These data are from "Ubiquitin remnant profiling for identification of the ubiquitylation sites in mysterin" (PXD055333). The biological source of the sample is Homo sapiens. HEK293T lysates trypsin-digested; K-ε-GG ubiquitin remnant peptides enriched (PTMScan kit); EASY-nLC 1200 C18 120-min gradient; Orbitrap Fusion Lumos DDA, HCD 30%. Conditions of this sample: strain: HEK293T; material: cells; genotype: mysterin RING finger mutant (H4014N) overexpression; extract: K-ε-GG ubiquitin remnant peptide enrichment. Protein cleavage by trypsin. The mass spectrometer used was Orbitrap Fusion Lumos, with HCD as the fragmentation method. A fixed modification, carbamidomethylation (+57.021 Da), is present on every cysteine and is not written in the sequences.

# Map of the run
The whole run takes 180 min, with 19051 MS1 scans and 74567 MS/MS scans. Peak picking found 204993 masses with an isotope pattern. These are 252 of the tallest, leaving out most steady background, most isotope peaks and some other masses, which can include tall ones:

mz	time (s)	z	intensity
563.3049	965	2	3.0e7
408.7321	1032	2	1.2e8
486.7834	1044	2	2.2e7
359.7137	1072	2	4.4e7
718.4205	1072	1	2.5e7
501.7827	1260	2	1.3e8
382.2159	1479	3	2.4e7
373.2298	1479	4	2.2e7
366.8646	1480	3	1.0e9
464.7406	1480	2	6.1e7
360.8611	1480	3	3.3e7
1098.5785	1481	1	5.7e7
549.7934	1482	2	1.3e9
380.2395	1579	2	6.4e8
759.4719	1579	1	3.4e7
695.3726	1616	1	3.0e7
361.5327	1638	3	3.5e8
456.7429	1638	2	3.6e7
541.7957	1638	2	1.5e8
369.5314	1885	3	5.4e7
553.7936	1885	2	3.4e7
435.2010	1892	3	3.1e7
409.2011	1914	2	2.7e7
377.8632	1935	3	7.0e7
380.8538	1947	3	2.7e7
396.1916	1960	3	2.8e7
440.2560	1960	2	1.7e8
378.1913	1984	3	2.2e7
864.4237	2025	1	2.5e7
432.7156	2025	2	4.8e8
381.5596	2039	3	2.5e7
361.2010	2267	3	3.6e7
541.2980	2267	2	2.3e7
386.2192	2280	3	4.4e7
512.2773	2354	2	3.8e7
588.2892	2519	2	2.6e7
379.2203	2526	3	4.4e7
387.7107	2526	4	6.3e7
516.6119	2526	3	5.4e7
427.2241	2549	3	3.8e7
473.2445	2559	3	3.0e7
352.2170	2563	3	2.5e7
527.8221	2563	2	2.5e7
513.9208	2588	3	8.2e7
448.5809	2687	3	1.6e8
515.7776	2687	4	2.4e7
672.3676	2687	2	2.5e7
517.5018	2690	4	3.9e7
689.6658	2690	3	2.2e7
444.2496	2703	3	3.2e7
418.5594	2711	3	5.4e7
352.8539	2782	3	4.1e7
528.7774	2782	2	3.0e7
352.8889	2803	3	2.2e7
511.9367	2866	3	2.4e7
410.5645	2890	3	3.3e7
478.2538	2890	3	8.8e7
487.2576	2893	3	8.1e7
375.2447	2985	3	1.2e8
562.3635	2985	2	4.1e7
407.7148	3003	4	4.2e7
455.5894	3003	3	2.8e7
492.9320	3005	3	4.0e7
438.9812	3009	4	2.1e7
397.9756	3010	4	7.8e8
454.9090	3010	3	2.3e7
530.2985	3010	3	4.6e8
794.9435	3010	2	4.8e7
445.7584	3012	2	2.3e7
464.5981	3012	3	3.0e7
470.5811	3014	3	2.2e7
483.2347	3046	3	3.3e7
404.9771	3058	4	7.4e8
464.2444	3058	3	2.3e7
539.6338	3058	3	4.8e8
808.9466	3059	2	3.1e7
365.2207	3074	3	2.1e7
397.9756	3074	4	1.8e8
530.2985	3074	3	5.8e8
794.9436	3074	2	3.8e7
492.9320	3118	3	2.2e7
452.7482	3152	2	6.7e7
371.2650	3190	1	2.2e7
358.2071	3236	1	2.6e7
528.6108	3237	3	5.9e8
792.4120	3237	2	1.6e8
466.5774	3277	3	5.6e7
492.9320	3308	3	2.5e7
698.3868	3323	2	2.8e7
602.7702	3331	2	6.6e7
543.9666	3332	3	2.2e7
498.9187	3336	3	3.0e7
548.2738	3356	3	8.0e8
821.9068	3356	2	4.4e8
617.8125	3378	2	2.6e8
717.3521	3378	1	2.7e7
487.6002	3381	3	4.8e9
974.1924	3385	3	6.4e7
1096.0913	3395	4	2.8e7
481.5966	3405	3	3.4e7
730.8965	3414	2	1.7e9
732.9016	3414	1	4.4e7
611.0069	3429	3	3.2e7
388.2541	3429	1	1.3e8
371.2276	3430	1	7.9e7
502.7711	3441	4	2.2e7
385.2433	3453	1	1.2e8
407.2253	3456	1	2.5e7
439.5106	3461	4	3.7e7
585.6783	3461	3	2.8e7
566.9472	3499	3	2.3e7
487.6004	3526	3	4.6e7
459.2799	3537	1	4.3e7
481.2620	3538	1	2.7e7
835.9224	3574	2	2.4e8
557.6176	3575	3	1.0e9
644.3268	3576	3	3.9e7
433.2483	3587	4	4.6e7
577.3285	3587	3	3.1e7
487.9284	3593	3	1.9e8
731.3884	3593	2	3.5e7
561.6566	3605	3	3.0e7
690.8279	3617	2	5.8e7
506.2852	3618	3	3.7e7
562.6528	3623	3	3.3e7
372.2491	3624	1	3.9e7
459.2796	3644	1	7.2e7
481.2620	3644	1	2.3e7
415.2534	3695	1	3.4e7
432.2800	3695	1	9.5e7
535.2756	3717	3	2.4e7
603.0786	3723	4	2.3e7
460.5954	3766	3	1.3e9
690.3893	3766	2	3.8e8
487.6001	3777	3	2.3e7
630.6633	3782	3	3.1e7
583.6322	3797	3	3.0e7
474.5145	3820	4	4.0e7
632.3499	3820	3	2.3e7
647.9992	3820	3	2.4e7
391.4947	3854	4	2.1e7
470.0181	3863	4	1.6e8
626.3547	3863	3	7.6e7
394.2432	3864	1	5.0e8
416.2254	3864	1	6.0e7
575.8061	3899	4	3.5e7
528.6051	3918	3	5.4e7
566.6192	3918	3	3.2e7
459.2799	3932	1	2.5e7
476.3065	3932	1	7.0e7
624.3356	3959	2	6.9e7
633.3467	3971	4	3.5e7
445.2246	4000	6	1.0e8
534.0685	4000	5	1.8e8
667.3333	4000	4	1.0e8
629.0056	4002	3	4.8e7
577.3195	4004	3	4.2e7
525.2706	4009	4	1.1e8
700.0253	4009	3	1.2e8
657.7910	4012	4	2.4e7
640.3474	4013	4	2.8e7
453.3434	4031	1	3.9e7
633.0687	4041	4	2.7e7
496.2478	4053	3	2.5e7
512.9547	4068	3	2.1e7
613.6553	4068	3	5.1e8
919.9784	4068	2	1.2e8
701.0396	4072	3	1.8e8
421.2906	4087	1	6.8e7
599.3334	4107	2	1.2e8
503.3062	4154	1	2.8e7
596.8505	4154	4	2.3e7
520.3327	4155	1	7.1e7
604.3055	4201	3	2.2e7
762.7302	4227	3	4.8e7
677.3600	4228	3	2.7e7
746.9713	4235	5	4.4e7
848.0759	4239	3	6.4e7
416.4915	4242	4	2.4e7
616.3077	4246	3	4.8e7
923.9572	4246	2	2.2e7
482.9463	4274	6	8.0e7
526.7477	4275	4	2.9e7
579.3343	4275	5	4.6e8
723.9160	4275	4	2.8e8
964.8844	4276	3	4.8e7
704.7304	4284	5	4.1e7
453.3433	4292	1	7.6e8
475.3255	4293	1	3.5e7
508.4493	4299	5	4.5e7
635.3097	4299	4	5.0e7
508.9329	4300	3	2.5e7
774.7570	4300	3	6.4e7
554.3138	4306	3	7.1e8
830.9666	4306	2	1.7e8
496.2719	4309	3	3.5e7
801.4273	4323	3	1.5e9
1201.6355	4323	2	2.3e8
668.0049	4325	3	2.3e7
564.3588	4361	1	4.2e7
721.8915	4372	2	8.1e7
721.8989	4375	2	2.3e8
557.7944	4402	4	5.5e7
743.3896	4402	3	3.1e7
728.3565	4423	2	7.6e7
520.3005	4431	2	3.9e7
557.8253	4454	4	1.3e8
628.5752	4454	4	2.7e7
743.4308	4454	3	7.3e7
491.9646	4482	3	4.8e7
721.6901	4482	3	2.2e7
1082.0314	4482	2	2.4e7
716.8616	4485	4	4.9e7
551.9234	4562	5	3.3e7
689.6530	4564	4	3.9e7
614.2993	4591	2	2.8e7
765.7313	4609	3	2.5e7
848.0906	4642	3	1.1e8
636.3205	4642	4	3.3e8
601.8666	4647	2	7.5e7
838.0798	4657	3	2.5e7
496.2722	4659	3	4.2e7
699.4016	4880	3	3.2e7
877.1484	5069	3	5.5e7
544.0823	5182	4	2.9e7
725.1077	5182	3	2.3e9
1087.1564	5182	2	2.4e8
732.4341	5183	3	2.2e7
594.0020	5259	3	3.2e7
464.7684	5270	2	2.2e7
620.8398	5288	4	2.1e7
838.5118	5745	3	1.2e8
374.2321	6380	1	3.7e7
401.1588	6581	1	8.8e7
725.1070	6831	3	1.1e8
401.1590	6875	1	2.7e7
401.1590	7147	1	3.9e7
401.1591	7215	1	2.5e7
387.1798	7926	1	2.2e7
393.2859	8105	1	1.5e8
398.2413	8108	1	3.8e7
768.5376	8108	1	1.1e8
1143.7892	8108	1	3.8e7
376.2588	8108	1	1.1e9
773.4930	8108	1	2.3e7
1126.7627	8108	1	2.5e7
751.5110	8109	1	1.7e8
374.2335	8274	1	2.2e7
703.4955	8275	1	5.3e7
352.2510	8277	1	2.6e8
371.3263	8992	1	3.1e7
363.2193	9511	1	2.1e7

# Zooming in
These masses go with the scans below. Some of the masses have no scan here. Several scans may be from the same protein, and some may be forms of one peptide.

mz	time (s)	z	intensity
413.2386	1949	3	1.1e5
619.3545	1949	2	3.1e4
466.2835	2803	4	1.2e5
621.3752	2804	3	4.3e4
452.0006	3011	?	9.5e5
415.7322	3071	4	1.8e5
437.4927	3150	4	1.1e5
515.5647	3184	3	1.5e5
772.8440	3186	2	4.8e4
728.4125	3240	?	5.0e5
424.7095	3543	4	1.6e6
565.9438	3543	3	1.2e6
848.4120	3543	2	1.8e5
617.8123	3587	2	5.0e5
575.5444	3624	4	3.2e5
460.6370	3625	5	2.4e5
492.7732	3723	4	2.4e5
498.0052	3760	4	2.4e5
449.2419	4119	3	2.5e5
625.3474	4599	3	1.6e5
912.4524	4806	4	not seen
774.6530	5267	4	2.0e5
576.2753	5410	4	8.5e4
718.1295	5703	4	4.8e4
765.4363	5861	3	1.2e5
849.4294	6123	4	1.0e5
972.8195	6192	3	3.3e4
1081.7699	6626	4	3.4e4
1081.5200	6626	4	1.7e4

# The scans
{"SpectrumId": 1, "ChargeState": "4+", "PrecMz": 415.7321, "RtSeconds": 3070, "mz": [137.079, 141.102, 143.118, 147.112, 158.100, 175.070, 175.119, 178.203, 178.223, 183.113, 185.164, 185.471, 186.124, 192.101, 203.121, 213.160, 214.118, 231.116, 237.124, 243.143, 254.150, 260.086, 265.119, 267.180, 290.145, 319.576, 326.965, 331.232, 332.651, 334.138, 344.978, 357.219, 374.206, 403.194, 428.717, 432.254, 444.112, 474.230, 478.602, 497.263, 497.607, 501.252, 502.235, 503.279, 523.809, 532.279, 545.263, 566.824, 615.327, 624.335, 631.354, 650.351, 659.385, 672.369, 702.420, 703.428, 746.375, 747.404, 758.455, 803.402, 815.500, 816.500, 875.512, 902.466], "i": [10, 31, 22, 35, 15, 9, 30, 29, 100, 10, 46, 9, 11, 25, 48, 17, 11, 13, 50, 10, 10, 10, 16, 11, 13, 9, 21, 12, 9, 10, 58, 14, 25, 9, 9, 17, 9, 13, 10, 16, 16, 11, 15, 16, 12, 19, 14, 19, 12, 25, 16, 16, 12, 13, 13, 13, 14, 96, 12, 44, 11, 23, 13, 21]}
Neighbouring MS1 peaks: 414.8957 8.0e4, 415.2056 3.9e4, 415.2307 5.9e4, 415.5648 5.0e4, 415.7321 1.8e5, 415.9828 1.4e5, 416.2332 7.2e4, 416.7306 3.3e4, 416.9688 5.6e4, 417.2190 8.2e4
Marked peaks: [(147.112, "y1 +K"), (503.279, "y4 +EQV"), (650.351, "y5 +F"), (747.404, "y6 +P"), (374.206, "y6++"), (875.512, "y7 +K"), (566.824, "y10++ +SGL"), (624.335, "y11++ +D"), (497.263, "y12+++ +K[GG]"), (357.219, "y3-NH3"), (243.143, "y4-H2O++"), (615.327, "y11-H2O++"), (143.118, "a2"), (260.086, "DSG internal")]
Top candidate: LGK[GG]DSGLKPFEQVK, 98%
Source protein: Long-chain-fatty-acid--CoA ligase 1 (ACSL1, P33121)

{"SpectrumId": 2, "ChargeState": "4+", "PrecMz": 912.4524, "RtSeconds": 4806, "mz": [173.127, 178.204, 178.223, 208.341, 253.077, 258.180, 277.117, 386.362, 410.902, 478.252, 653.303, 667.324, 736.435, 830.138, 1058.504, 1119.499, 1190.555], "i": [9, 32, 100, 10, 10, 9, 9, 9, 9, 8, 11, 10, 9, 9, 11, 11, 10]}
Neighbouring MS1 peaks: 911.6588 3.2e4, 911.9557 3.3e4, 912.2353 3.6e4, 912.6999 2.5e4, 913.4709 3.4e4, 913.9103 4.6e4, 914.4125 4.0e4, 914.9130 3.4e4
Marked peaks: nothing assigned
Top candidate: no peptide assigned

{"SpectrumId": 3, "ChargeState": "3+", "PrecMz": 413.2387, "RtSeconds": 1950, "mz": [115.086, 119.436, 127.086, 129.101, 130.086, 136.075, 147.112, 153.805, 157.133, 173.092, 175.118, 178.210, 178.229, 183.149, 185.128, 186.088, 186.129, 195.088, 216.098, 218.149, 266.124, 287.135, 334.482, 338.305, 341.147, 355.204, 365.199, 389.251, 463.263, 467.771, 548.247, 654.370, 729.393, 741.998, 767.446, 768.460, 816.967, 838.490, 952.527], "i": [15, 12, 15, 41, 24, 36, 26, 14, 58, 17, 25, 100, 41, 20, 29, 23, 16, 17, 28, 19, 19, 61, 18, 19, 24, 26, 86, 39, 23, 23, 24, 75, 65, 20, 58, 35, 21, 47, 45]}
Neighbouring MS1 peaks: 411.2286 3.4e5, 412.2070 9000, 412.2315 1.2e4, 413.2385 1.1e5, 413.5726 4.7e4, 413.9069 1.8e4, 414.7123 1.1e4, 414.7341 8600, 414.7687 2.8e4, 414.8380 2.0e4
Marked peaks: [(147.112, "y1 +K"), (218.149, "y2 +A"), (355.204, "y3 +H"), (654.370, "y5 +K[GG]G"), (767.446, "y6 +L"), (838.490, "y7 +A"), (952.527, "y8 +N"), (185.128, "b2 +IA"), (129.101, "y1-H2O"), (130.086, "y1-NH3"), (157.133, "a2"), (266.124, "GHA internal"), (287.135, "ATN internal")]
Top candidate: IATNALK[GG]GHAK, 99%
Source protein: 2',5'-phosphodiesterase 12 (PDE12, Q6L8Q7)

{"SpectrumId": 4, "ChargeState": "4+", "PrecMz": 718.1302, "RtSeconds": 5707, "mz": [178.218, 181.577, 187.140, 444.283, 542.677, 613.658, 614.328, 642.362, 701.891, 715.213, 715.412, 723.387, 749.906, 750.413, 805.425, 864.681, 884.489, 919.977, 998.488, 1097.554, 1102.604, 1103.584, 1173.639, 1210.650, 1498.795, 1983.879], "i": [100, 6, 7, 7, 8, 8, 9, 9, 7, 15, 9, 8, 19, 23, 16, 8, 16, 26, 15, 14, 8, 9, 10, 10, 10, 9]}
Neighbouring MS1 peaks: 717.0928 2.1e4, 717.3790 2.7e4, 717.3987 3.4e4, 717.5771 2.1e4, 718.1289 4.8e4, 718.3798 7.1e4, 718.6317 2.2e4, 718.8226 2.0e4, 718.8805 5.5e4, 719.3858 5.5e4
Marked peaks: [(1102.604, "y9"), (1173.639, "y10 +A"), (1498.795, "y13 +PDI"), (749.906, "y13++"), (919.977, "y16++ +PDQ"), (613.658, "y16+++"), (642.362, "b5"), (884.489, "b7 +LE"), (805.425, "y14-NH3++"), (750.413, "y13++ M+1")]
Top candidate: IK[GG]SQALEFPDQPDIAEDLKDLITR, 90%
Source protein: Calcium/calmodulin-dependent protein kinase kinase 2 (CAMKK2, Q96RR4)

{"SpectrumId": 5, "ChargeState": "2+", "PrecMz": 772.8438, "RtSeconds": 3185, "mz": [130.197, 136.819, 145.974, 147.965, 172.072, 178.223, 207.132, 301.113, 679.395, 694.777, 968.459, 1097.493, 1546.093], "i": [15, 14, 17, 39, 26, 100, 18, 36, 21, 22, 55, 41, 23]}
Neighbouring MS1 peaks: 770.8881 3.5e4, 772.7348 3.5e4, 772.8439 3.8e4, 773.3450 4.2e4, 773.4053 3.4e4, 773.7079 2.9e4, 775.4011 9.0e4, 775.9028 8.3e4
Marked peaks: [(968.459, "y6"), (1097.493, "y7 +E"), (172.072, "b2 +GN"), (301.113, "b3 +E")]
Top candidate: GNEFEDYCLK[GG]R, 90%
Source protein: Probable ATP-dependent RNA helicase DDX6 (DDX6, P26196)

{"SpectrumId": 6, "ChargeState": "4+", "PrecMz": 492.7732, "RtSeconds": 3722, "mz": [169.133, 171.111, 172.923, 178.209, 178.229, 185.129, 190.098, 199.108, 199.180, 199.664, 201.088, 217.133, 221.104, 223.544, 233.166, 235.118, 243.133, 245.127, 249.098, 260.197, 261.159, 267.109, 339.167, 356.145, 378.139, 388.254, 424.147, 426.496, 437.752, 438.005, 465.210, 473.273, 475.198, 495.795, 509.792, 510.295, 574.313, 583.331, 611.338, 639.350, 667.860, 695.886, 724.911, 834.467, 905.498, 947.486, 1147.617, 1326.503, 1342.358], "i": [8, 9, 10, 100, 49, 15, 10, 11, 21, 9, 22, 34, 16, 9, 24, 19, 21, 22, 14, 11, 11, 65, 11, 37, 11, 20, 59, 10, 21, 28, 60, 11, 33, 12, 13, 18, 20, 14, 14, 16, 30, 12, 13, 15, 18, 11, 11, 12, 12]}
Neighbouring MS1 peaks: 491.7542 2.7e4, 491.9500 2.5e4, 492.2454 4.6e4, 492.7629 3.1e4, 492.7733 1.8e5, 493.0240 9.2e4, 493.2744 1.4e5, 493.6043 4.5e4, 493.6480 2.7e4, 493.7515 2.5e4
Marked peaks: nothing assigned
Top candidate: unassigned

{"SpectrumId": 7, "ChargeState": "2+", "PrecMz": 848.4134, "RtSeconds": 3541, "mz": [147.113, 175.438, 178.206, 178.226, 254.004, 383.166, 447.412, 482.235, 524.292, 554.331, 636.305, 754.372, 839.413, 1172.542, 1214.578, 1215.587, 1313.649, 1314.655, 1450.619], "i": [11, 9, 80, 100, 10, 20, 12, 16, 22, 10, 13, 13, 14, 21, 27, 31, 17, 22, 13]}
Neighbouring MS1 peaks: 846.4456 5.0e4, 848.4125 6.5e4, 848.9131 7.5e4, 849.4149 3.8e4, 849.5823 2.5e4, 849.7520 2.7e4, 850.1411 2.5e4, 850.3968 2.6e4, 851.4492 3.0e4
Marked peaks: [(147.113, "y1 +K"), (524.292, "y4 +FMV"), (1214.578, "y9"), (1313.649, "y10 +V"), (754.372, "y12++ +GH"), (383.166, "b4"), (482.235, "b5 +V"), (839.413, "b7 +DK[GG]"), (1172.542, "b10 +FAD"), (1450.619, "b12 +FM"), (1215.587, "y9 M+1"), (1314.655, "y10 M+1")]
Top candidate: TSGHVDK[GG]FADFMVK, 99%
Source protein: Glycine--tRNA ligase (GARS1, P41250)

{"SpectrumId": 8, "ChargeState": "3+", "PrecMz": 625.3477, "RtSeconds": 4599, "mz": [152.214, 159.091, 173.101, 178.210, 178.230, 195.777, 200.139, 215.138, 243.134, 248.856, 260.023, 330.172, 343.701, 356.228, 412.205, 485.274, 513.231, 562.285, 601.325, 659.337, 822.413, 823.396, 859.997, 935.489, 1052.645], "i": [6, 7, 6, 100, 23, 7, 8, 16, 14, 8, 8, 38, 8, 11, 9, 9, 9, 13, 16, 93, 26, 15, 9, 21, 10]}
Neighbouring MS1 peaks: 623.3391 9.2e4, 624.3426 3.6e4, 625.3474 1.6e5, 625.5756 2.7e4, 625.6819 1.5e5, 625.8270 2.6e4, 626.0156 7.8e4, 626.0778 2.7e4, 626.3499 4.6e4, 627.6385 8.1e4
Marked peaks: [(562.285, "y5"), (659.337, "y6 +P"), (330.172, "y6++"), (822.413, "y7 +Y"), (935.489, "y8 +L"), (243.134, "b2 +EL"), (1052.645, "b8"), (215.138, "a2"), (356.228, "K[GG]L internal"), (485.274, "LEK[GG] internal"), (513.231, "PSAQE internal")]
Top candidate: ELLEK[GG]LVLYPSAQEK, 90%
Source protein: 2',5'-phosphodiesterase 12 (PDE12, Q6L8Q7)

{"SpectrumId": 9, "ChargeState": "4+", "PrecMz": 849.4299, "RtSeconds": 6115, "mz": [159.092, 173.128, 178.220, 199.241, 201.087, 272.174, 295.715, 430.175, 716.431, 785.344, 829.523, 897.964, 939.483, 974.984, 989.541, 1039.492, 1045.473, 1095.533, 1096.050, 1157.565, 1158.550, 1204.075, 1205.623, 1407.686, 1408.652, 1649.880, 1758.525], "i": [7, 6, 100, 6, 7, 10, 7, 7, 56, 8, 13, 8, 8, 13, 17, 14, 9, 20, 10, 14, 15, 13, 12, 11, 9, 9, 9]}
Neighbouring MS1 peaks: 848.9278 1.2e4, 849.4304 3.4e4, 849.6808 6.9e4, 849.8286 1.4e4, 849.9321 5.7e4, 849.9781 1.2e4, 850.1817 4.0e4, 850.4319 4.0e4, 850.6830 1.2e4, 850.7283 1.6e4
Marked peaks: [(716.431, "y7"), (829.523, "y8 +I"), (989.541, "y9 +C"), (1205.623, "y11 +SE"), (1157.565, "b9"), (1407.686, "b11 +SY"), (1095.533, "b17++"), (159.092, "immonium W")]
Top candidate: KPDQPYEWLSYK[GG]QVAELSECIGSALIQK, 55%
Source protein: Long-chain-fatty-acid--CoA ligase 1 (ACSL1, P33121), if the peptide is right

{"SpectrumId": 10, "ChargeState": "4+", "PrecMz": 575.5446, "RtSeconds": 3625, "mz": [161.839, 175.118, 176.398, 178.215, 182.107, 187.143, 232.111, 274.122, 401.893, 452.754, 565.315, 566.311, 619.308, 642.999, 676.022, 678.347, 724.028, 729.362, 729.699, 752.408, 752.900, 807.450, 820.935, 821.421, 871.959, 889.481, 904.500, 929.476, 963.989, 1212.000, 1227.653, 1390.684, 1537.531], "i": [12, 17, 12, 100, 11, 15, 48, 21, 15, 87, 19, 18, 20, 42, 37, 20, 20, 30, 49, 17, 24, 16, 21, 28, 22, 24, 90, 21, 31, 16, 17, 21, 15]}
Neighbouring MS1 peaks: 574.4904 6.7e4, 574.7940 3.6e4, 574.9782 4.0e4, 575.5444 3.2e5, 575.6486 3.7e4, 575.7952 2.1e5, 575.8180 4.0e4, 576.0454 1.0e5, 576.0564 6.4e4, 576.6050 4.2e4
Marked peaks: [(175.118, "y1 +R"), (565.315, "y5"), (807.450, "y6 +K[GG]"), (904.500, "y7 +P"), (452.754, "y7++"), (1227.653, "y9 +WH"), (1390.684, "y10 +Y"), (752.408, "y11++ +L"), (820.935, "y12++ +H"), (619.308, "y14+++ +NT"), (963.989, "y15++ +A"), (642.999, "y15+++"), (676.022, "y16+++ +V"), (729.362, "y17+++ +C"), (274.122, "b2 +IC"), (729.699, "y17+++ M+1")]
Top candidate: ICVANTHLYWHPK[GG]GGYIR, 99%
Source protein: 2',5'-phosphodiesterase 12 (PDE12, Q6L8Q7)

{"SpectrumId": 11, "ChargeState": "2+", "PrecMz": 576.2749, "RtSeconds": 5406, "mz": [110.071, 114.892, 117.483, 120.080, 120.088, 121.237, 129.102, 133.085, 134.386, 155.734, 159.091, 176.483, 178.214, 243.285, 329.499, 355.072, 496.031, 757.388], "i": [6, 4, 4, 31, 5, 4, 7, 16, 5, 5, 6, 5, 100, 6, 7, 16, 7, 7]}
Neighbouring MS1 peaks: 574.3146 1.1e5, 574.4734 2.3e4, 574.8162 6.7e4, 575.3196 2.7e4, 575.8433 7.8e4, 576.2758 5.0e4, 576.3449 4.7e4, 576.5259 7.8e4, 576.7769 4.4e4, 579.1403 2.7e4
Marked peaks: nothing assigned
Top candidate: no reliable match

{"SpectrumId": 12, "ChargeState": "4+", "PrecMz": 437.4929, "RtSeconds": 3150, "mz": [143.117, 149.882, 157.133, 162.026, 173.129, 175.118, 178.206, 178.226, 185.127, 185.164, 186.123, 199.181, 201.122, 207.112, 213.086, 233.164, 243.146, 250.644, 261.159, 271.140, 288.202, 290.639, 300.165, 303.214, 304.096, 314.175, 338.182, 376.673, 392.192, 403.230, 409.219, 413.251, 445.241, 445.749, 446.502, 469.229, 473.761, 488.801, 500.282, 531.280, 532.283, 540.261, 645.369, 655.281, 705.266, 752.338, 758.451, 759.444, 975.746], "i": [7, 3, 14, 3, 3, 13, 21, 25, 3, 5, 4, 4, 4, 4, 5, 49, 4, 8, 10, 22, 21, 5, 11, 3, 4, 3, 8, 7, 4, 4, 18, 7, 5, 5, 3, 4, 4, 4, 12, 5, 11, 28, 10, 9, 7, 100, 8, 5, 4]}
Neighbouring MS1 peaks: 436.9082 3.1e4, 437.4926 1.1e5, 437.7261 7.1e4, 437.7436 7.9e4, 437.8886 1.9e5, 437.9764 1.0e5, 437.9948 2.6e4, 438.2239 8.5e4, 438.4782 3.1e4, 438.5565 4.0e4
Marked peaks: [(175.118, "y1 +R"), (288.202, "y2 +L"), (403.230, "y3 +D"), (500.282, "y4 +P"), (250.644, "y4++"), (201.122, "b2 +TV"), (173.129, "a2")]
Top candidate: TVK[GG]HPTLLQDPDLR, 90%
Source protein: Sorting nexin-2 (SNX2, O60749)

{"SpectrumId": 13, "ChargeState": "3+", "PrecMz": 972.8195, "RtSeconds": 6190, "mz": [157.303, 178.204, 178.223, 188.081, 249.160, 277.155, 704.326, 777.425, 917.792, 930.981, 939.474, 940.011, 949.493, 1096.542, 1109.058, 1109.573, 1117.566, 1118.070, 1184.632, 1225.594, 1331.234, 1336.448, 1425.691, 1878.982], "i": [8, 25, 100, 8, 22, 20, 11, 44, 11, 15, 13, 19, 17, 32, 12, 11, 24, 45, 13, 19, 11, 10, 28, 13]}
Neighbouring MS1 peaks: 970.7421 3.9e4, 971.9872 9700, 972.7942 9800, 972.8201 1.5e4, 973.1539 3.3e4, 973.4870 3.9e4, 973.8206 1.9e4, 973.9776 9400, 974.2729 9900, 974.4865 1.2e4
Marked peaks: [(777.425, "y7"), (949.493, "y9 +GD"), (1096.542, "y10 +F"), (1225.594, "y11 +E"), (1425.691, "y13 +SL"), (939.474, "y16++ +PK[GG]L"), (1117.566, "y19++ +PVC"), (277.155, "b2 +YI"), (930.981, "y16-NH3++"), (1109.058, "y19-NH3++"), (249.160, "a2"), (1118.070, "y19++ M+1")]
Top candidate: YIMAGFPVCPK[GG]LSLEFGDPASSLFR, 90%
Source protein: 2',5'-phosphodiesterase 12 (PDE12, Q6L8Q7)

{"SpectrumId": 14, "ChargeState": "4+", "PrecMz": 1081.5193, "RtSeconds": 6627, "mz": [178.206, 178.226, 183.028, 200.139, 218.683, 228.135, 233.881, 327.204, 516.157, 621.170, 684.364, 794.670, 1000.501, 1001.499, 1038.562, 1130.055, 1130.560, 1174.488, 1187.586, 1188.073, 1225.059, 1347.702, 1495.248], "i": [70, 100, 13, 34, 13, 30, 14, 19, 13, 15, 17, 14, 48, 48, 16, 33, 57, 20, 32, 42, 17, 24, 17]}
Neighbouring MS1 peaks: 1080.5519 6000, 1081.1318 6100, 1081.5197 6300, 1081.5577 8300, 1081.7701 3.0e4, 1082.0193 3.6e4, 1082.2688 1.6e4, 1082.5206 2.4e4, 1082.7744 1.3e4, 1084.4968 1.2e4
Marked peaks: [(1000.501, "y8"), (1347.702, "y11 +SFL"), (1001.499, "y17++"), (1130.055, "y19++ +PC"), (228.135, "b2 +NI"), (327.204, "b3 +V"), (200.139, "a2"), (1130.560, "y19++ M+1")]
Top candidate: NIVSDCSAFVK[GG]ATENTVNPCPDDTLISFLPLAHMFER, 60%
Source protein: Long-chain-fatty-acid--CoA ligase 1 (ACSL1, P33121), if the peptide is right

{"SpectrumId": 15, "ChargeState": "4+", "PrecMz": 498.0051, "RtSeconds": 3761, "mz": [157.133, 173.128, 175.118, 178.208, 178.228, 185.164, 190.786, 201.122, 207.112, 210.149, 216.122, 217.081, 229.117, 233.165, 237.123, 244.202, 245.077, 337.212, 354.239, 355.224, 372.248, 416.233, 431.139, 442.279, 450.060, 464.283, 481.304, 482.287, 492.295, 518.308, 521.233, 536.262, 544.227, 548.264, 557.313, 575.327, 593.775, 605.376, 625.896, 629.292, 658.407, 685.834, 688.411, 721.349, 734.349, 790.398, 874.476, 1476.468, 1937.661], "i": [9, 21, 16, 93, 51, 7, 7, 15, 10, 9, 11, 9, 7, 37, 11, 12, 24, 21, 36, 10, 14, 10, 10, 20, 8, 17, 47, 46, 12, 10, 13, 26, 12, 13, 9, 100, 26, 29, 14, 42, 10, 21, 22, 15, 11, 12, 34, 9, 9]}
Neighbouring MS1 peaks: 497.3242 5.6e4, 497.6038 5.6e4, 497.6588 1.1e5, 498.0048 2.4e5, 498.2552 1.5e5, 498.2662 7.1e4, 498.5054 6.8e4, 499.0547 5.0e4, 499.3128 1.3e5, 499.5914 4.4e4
Marked peaks: [(175.118, "y1 +R"), (548.264, "y4 +NMQ"), (790.398, "y5 +K[GG]"), (536.262, "y8++ +GSH"), (593.775, "y9++ +D"), (629.292, "y10++ +A"), (685.834, "y11++ +L"), (721.349, "y12++ +A"), (201.122, "b2 +LS"), (173.128, "a2")]
Top candidate: LSLSFALADGSHK[GG]NMQR, 99%
Source protein: 2',5'-phosphodiesterase 12 (PDE12, Q6L8Q7)

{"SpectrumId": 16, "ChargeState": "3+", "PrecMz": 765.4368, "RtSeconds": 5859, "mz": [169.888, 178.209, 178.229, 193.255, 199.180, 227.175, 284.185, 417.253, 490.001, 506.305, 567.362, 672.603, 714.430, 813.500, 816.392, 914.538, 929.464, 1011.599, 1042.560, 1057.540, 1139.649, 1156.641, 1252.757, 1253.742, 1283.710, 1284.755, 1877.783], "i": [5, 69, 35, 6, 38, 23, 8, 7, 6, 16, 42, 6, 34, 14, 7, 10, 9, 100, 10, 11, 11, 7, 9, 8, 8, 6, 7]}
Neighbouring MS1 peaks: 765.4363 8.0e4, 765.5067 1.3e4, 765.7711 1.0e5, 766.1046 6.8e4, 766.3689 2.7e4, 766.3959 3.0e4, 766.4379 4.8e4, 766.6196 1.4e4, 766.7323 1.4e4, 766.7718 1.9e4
Marked peaks: [(567.362, "y5"), (284.185, "y5++"), (714.430, "y6 +F"), (813.500, "y7 +V"), (914.538, "y8 +T"), (1011.599, "y9 +P"), (506.305, "y9++"), (1139.649, "y10 +Q"), (227.175, "b2 +LL"), (1042.560, "b8"), (1283.710, "b10 +LQ"), (199.180, "a2")]
Top candidate: LLMDDLK[GG]VLQPTVFPVVPR, 90%
Source protein: Long-chain-fatty-acid--CoA ligase 1 (ACSL1, P33121)

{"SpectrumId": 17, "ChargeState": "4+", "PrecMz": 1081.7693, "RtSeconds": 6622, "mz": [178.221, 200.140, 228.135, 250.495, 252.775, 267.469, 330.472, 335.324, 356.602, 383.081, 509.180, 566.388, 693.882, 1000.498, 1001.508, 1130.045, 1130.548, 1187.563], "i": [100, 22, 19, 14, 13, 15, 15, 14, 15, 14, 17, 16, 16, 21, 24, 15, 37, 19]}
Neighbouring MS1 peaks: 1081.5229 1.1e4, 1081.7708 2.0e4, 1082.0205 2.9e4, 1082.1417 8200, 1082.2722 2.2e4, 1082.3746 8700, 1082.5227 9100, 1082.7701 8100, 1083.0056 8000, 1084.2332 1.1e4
Marked peaks: [(1000.498, "y8"), (1001.508, "y17++"), (1130.045, "y19++ +PC"), (228.135, "b2 +NI"), (200.140, "a2"), (1130.548, "y19++ M+1")]
Top candidate: NIVSDCSAFVK[GG]ATENTVNPCPDDTLISFLPLAHMFER isolated at M+1, 50%; alternatively NIVSDCSAFVK[GG]ATENTVN[Deamidated]PCPDDTLISFLPLAHMFER, 5%
The 1 Da shift has two readings: isotope or deamidation.
Source protein: Long-chain-fatty-acid--CoA ligase 1 (ACSL1, P33121), if the peptide is right

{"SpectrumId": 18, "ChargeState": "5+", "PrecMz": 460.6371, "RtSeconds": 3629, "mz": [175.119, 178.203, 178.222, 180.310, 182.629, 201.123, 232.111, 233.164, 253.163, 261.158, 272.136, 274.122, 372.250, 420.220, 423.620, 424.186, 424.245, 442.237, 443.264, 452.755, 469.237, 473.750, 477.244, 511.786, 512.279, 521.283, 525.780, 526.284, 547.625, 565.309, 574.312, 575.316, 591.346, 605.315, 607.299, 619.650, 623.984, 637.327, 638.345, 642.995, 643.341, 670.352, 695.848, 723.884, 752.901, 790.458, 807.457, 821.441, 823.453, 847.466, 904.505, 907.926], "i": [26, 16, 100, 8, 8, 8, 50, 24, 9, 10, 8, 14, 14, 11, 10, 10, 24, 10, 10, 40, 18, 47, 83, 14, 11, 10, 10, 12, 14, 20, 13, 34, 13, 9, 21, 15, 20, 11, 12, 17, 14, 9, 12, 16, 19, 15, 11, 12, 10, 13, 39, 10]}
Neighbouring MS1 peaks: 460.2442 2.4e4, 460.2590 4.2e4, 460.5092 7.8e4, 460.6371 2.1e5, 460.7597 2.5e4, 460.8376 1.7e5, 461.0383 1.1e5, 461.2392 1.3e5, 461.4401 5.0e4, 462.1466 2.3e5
The same neutral mass as scan 10, at another charge and at about the same time. Recurring here: that scan's b2, y1, y5, y6, y7, y7++ and y15+++.
Marked peaks: [(175.119, "y1 +R"), (565.309, "y5"), (807.457, "y6 +K[GG]"), (904.505, "y7 +P"), (452.755, "y7++"), (521.283, "y8++ +H"), (695.848, "y10++ +YW"), (547.625, "y12+++ +HL"), (642.995, "y15+++ +ANT"), (274.122, "b2 +IC")]
Top candidate: ICVANTHLYWHPK[GG]GGYIR, 99%
Source protein: 2',5'-phosphodiesterase 12 (PDE12, Q6L8Q7)

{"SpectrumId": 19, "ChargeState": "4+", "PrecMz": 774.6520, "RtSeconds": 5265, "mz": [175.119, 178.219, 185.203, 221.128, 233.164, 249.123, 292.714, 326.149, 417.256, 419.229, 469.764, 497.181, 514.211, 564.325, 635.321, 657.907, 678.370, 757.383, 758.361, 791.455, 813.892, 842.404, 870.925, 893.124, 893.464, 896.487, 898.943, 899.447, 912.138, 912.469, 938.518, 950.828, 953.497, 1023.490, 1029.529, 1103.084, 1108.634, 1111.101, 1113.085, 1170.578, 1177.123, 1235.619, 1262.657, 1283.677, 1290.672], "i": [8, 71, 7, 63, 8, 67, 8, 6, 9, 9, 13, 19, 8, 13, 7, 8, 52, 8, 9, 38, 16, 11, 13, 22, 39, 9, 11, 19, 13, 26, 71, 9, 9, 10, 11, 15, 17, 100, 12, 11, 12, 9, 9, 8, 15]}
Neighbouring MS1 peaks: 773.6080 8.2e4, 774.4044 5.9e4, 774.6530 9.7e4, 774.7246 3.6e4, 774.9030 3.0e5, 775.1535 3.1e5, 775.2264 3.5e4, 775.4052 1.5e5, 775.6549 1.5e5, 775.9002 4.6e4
Marked peaks: [(175.119, "y1 +R"), (417.256, "y2 +K[GG]"), (564.325, "y3 +F"), (678.370, "y4 +N"), (791.455, "y5 +L"), (938.518, "y6 +F"), (469.764, "y6++"), (1108.634, "y8 +GI"), (1111.101, "y18++"), (1290.672, "y22++"), (893.124, "y23+++ +P"), (912.138, "y24+++ +G"), (249.123, "b2 +TF"), (419.229, "b4 +IG"), (221.128, "a2"), (326.149, "PGGN internal"), (893.464, "y23+++ M+1"), (912.469, "y24+++ M+1")]
Top candidate: TFIGPGGNMPGYLRPETAQGIFLNFK[GG]R, 90%
Source protein: Glycine--tRNA ligase (GARS1, P41250)

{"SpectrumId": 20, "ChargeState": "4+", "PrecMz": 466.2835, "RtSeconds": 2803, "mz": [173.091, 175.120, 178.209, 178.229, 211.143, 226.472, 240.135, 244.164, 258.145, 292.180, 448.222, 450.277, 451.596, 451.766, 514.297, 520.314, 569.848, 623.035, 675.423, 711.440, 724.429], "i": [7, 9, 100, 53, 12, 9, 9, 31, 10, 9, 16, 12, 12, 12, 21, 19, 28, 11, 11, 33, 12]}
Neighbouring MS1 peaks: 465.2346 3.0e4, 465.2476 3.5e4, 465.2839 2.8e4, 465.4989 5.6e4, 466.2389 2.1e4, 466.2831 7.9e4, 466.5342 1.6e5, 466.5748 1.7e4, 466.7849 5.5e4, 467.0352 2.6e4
Marked peaks: [(244.164, "y2 +PK"), (711.440, "y6"), (520.314, "y9++ +AEK"), (569.848, "y10++ +V"), (450.277, "y12+++ +PL"), (173.091, "b2 +AT"), (514.297, "b4 +K[GG]V"), (724.429, "b6 +PL")]
Top candidate: ATK[GG]VPLVAEKPLKEPK, 90%
Source protein: Glycine--tRNA ligase (GARS1, P41250)

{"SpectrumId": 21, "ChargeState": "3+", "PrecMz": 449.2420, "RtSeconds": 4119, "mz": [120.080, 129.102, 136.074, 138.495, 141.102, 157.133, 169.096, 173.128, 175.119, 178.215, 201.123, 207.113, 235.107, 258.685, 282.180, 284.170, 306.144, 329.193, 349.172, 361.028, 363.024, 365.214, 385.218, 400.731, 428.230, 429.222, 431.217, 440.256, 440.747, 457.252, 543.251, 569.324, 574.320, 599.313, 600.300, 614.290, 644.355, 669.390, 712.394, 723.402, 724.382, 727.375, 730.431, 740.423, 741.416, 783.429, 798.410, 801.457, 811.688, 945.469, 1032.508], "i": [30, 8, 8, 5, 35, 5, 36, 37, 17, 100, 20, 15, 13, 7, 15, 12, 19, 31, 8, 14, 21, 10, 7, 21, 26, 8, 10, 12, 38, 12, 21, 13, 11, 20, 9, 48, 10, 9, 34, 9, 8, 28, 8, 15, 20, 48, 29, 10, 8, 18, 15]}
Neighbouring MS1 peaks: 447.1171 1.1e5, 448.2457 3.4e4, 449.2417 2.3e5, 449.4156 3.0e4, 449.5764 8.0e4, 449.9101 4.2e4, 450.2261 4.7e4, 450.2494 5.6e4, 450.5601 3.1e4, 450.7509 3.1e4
Marked peaks: [(284.170, "y2 +HK"), (428.230, "y4 +GS"), (543.251, "y5 +D"), (614.290, "y6 +A"), (727.375, "y7 +L"), (798.410, "y8 +A"), (945.469, "y9 +F"), (1032.508, "y10 +S"), (201.123, "b2 +LS"), (600.300, "b12++"), (129.102, "y1-H2O"), (173.128, "a2"), (306.144, "SFA internal"), (120.080, "immonium F")]
Top candidate: LSLSFALADGSHK, 99%
Source protein: 2',5'-phosphodiesterase 12 (PDE12, Q6L8Q7)

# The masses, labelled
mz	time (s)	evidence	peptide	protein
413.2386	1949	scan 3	IATNALK[GG]GHAK	PDE12
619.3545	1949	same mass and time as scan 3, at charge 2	IATNALK[GG]GHAK	PDE12
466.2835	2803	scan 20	ATK[GG]VPLVAEKPLKEPK	GARS1
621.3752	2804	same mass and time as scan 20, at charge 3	ATK[GG]VPLVAEKPLKEPK	GARS1
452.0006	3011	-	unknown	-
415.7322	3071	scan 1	LGK[GG]DSGLKPFEQVK	ACSL1
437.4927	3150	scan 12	TVK[GG]HPTLLQDPDLR	SNX2
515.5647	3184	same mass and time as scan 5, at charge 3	GNEFEDYCLK[GG]R	DDX6
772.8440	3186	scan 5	GNEFEDYCLK[GG]R	DDX6
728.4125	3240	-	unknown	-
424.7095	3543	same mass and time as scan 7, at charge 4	TSGHVDK[GG]FADFMVK	GARS1
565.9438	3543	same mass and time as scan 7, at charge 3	TSGHVDK[GG]FADFMVK	GARS1
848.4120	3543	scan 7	TSGHVDK[GG]FADFMVK	GARS1
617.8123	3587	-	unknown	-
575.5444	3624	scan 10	ICVANTHLYWHPK[GG]GGYIR	PDE12
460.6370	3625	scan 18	ICVANTHLYWHPK[GG]GGYIR	PDE12
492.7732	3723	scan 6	unknown	-
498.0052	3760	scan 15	LSLSFALADGSHK[GG]NMQR	PDE12
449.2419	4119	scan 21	LSLSFALADGSHK	PDE12
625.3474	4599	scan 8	ELLEK[GG]LVLYPSAQEK	PDE12
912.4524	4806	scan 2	unknown	-
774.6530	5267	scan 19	TFIGPGGNMPGYLRPETAQGIFLNFK[GG]R	GARS1
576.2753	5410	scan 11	unknown	-
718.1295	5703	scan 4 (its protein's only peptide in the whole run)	IK[GG]SQALEFPDQPDIAEDLKDLITR	CAMKK2 (rests on one peptide)
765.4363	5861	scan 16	LLMDDLK[GG]VLQPTVFPVVPR	ACSL1
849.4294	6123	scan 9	KPDQPYEWLSYK[GG]QVAELSECIGSALIQK (uncertain)	ACSL1, if the peptide is right
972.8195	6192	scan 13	YIMAGFPVCPK[GG]LSLEFGDPASSLFR	PDE12
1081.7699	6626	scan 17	NIVSDCSAFVK[GG]ATENTVNPCPDDTLISFLPLAHMFER isolated at M+1 (uncertain)	ACSL1, if the peptide is right
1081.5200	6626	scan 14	NIVSDCSAFVK[GG]ATENTVNPCPDDTLISFLPLAHMFER (uncertain)	ACSL1, if the peptide is right

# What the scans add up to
- Scans 1 and 16: 2 peptides of Long-chain-fatty-acid--CoA ligase 1 (ACSL1, P33121). These scans cover residues 350-368 and 641-654 of its 698 residues. Scans 9, 14 and 17 may belong here too.
- Scans 3, 8, 10, 13, 15, 18 and 21: 6 peptides of 2',5'-phosphodiesterase 12 (PDE12, Q6L8Q7). These scans cover residues 49-65, 78-88, 172-196, 413-427 and 450-467 of its 609 residues.
- Scans 7, 19 and 20: 3 peptides of Glycine--tRNA ligase (GARS1, P41250). These scans cover residues 191-204, 284-310 and 475-490 of its 739 residues.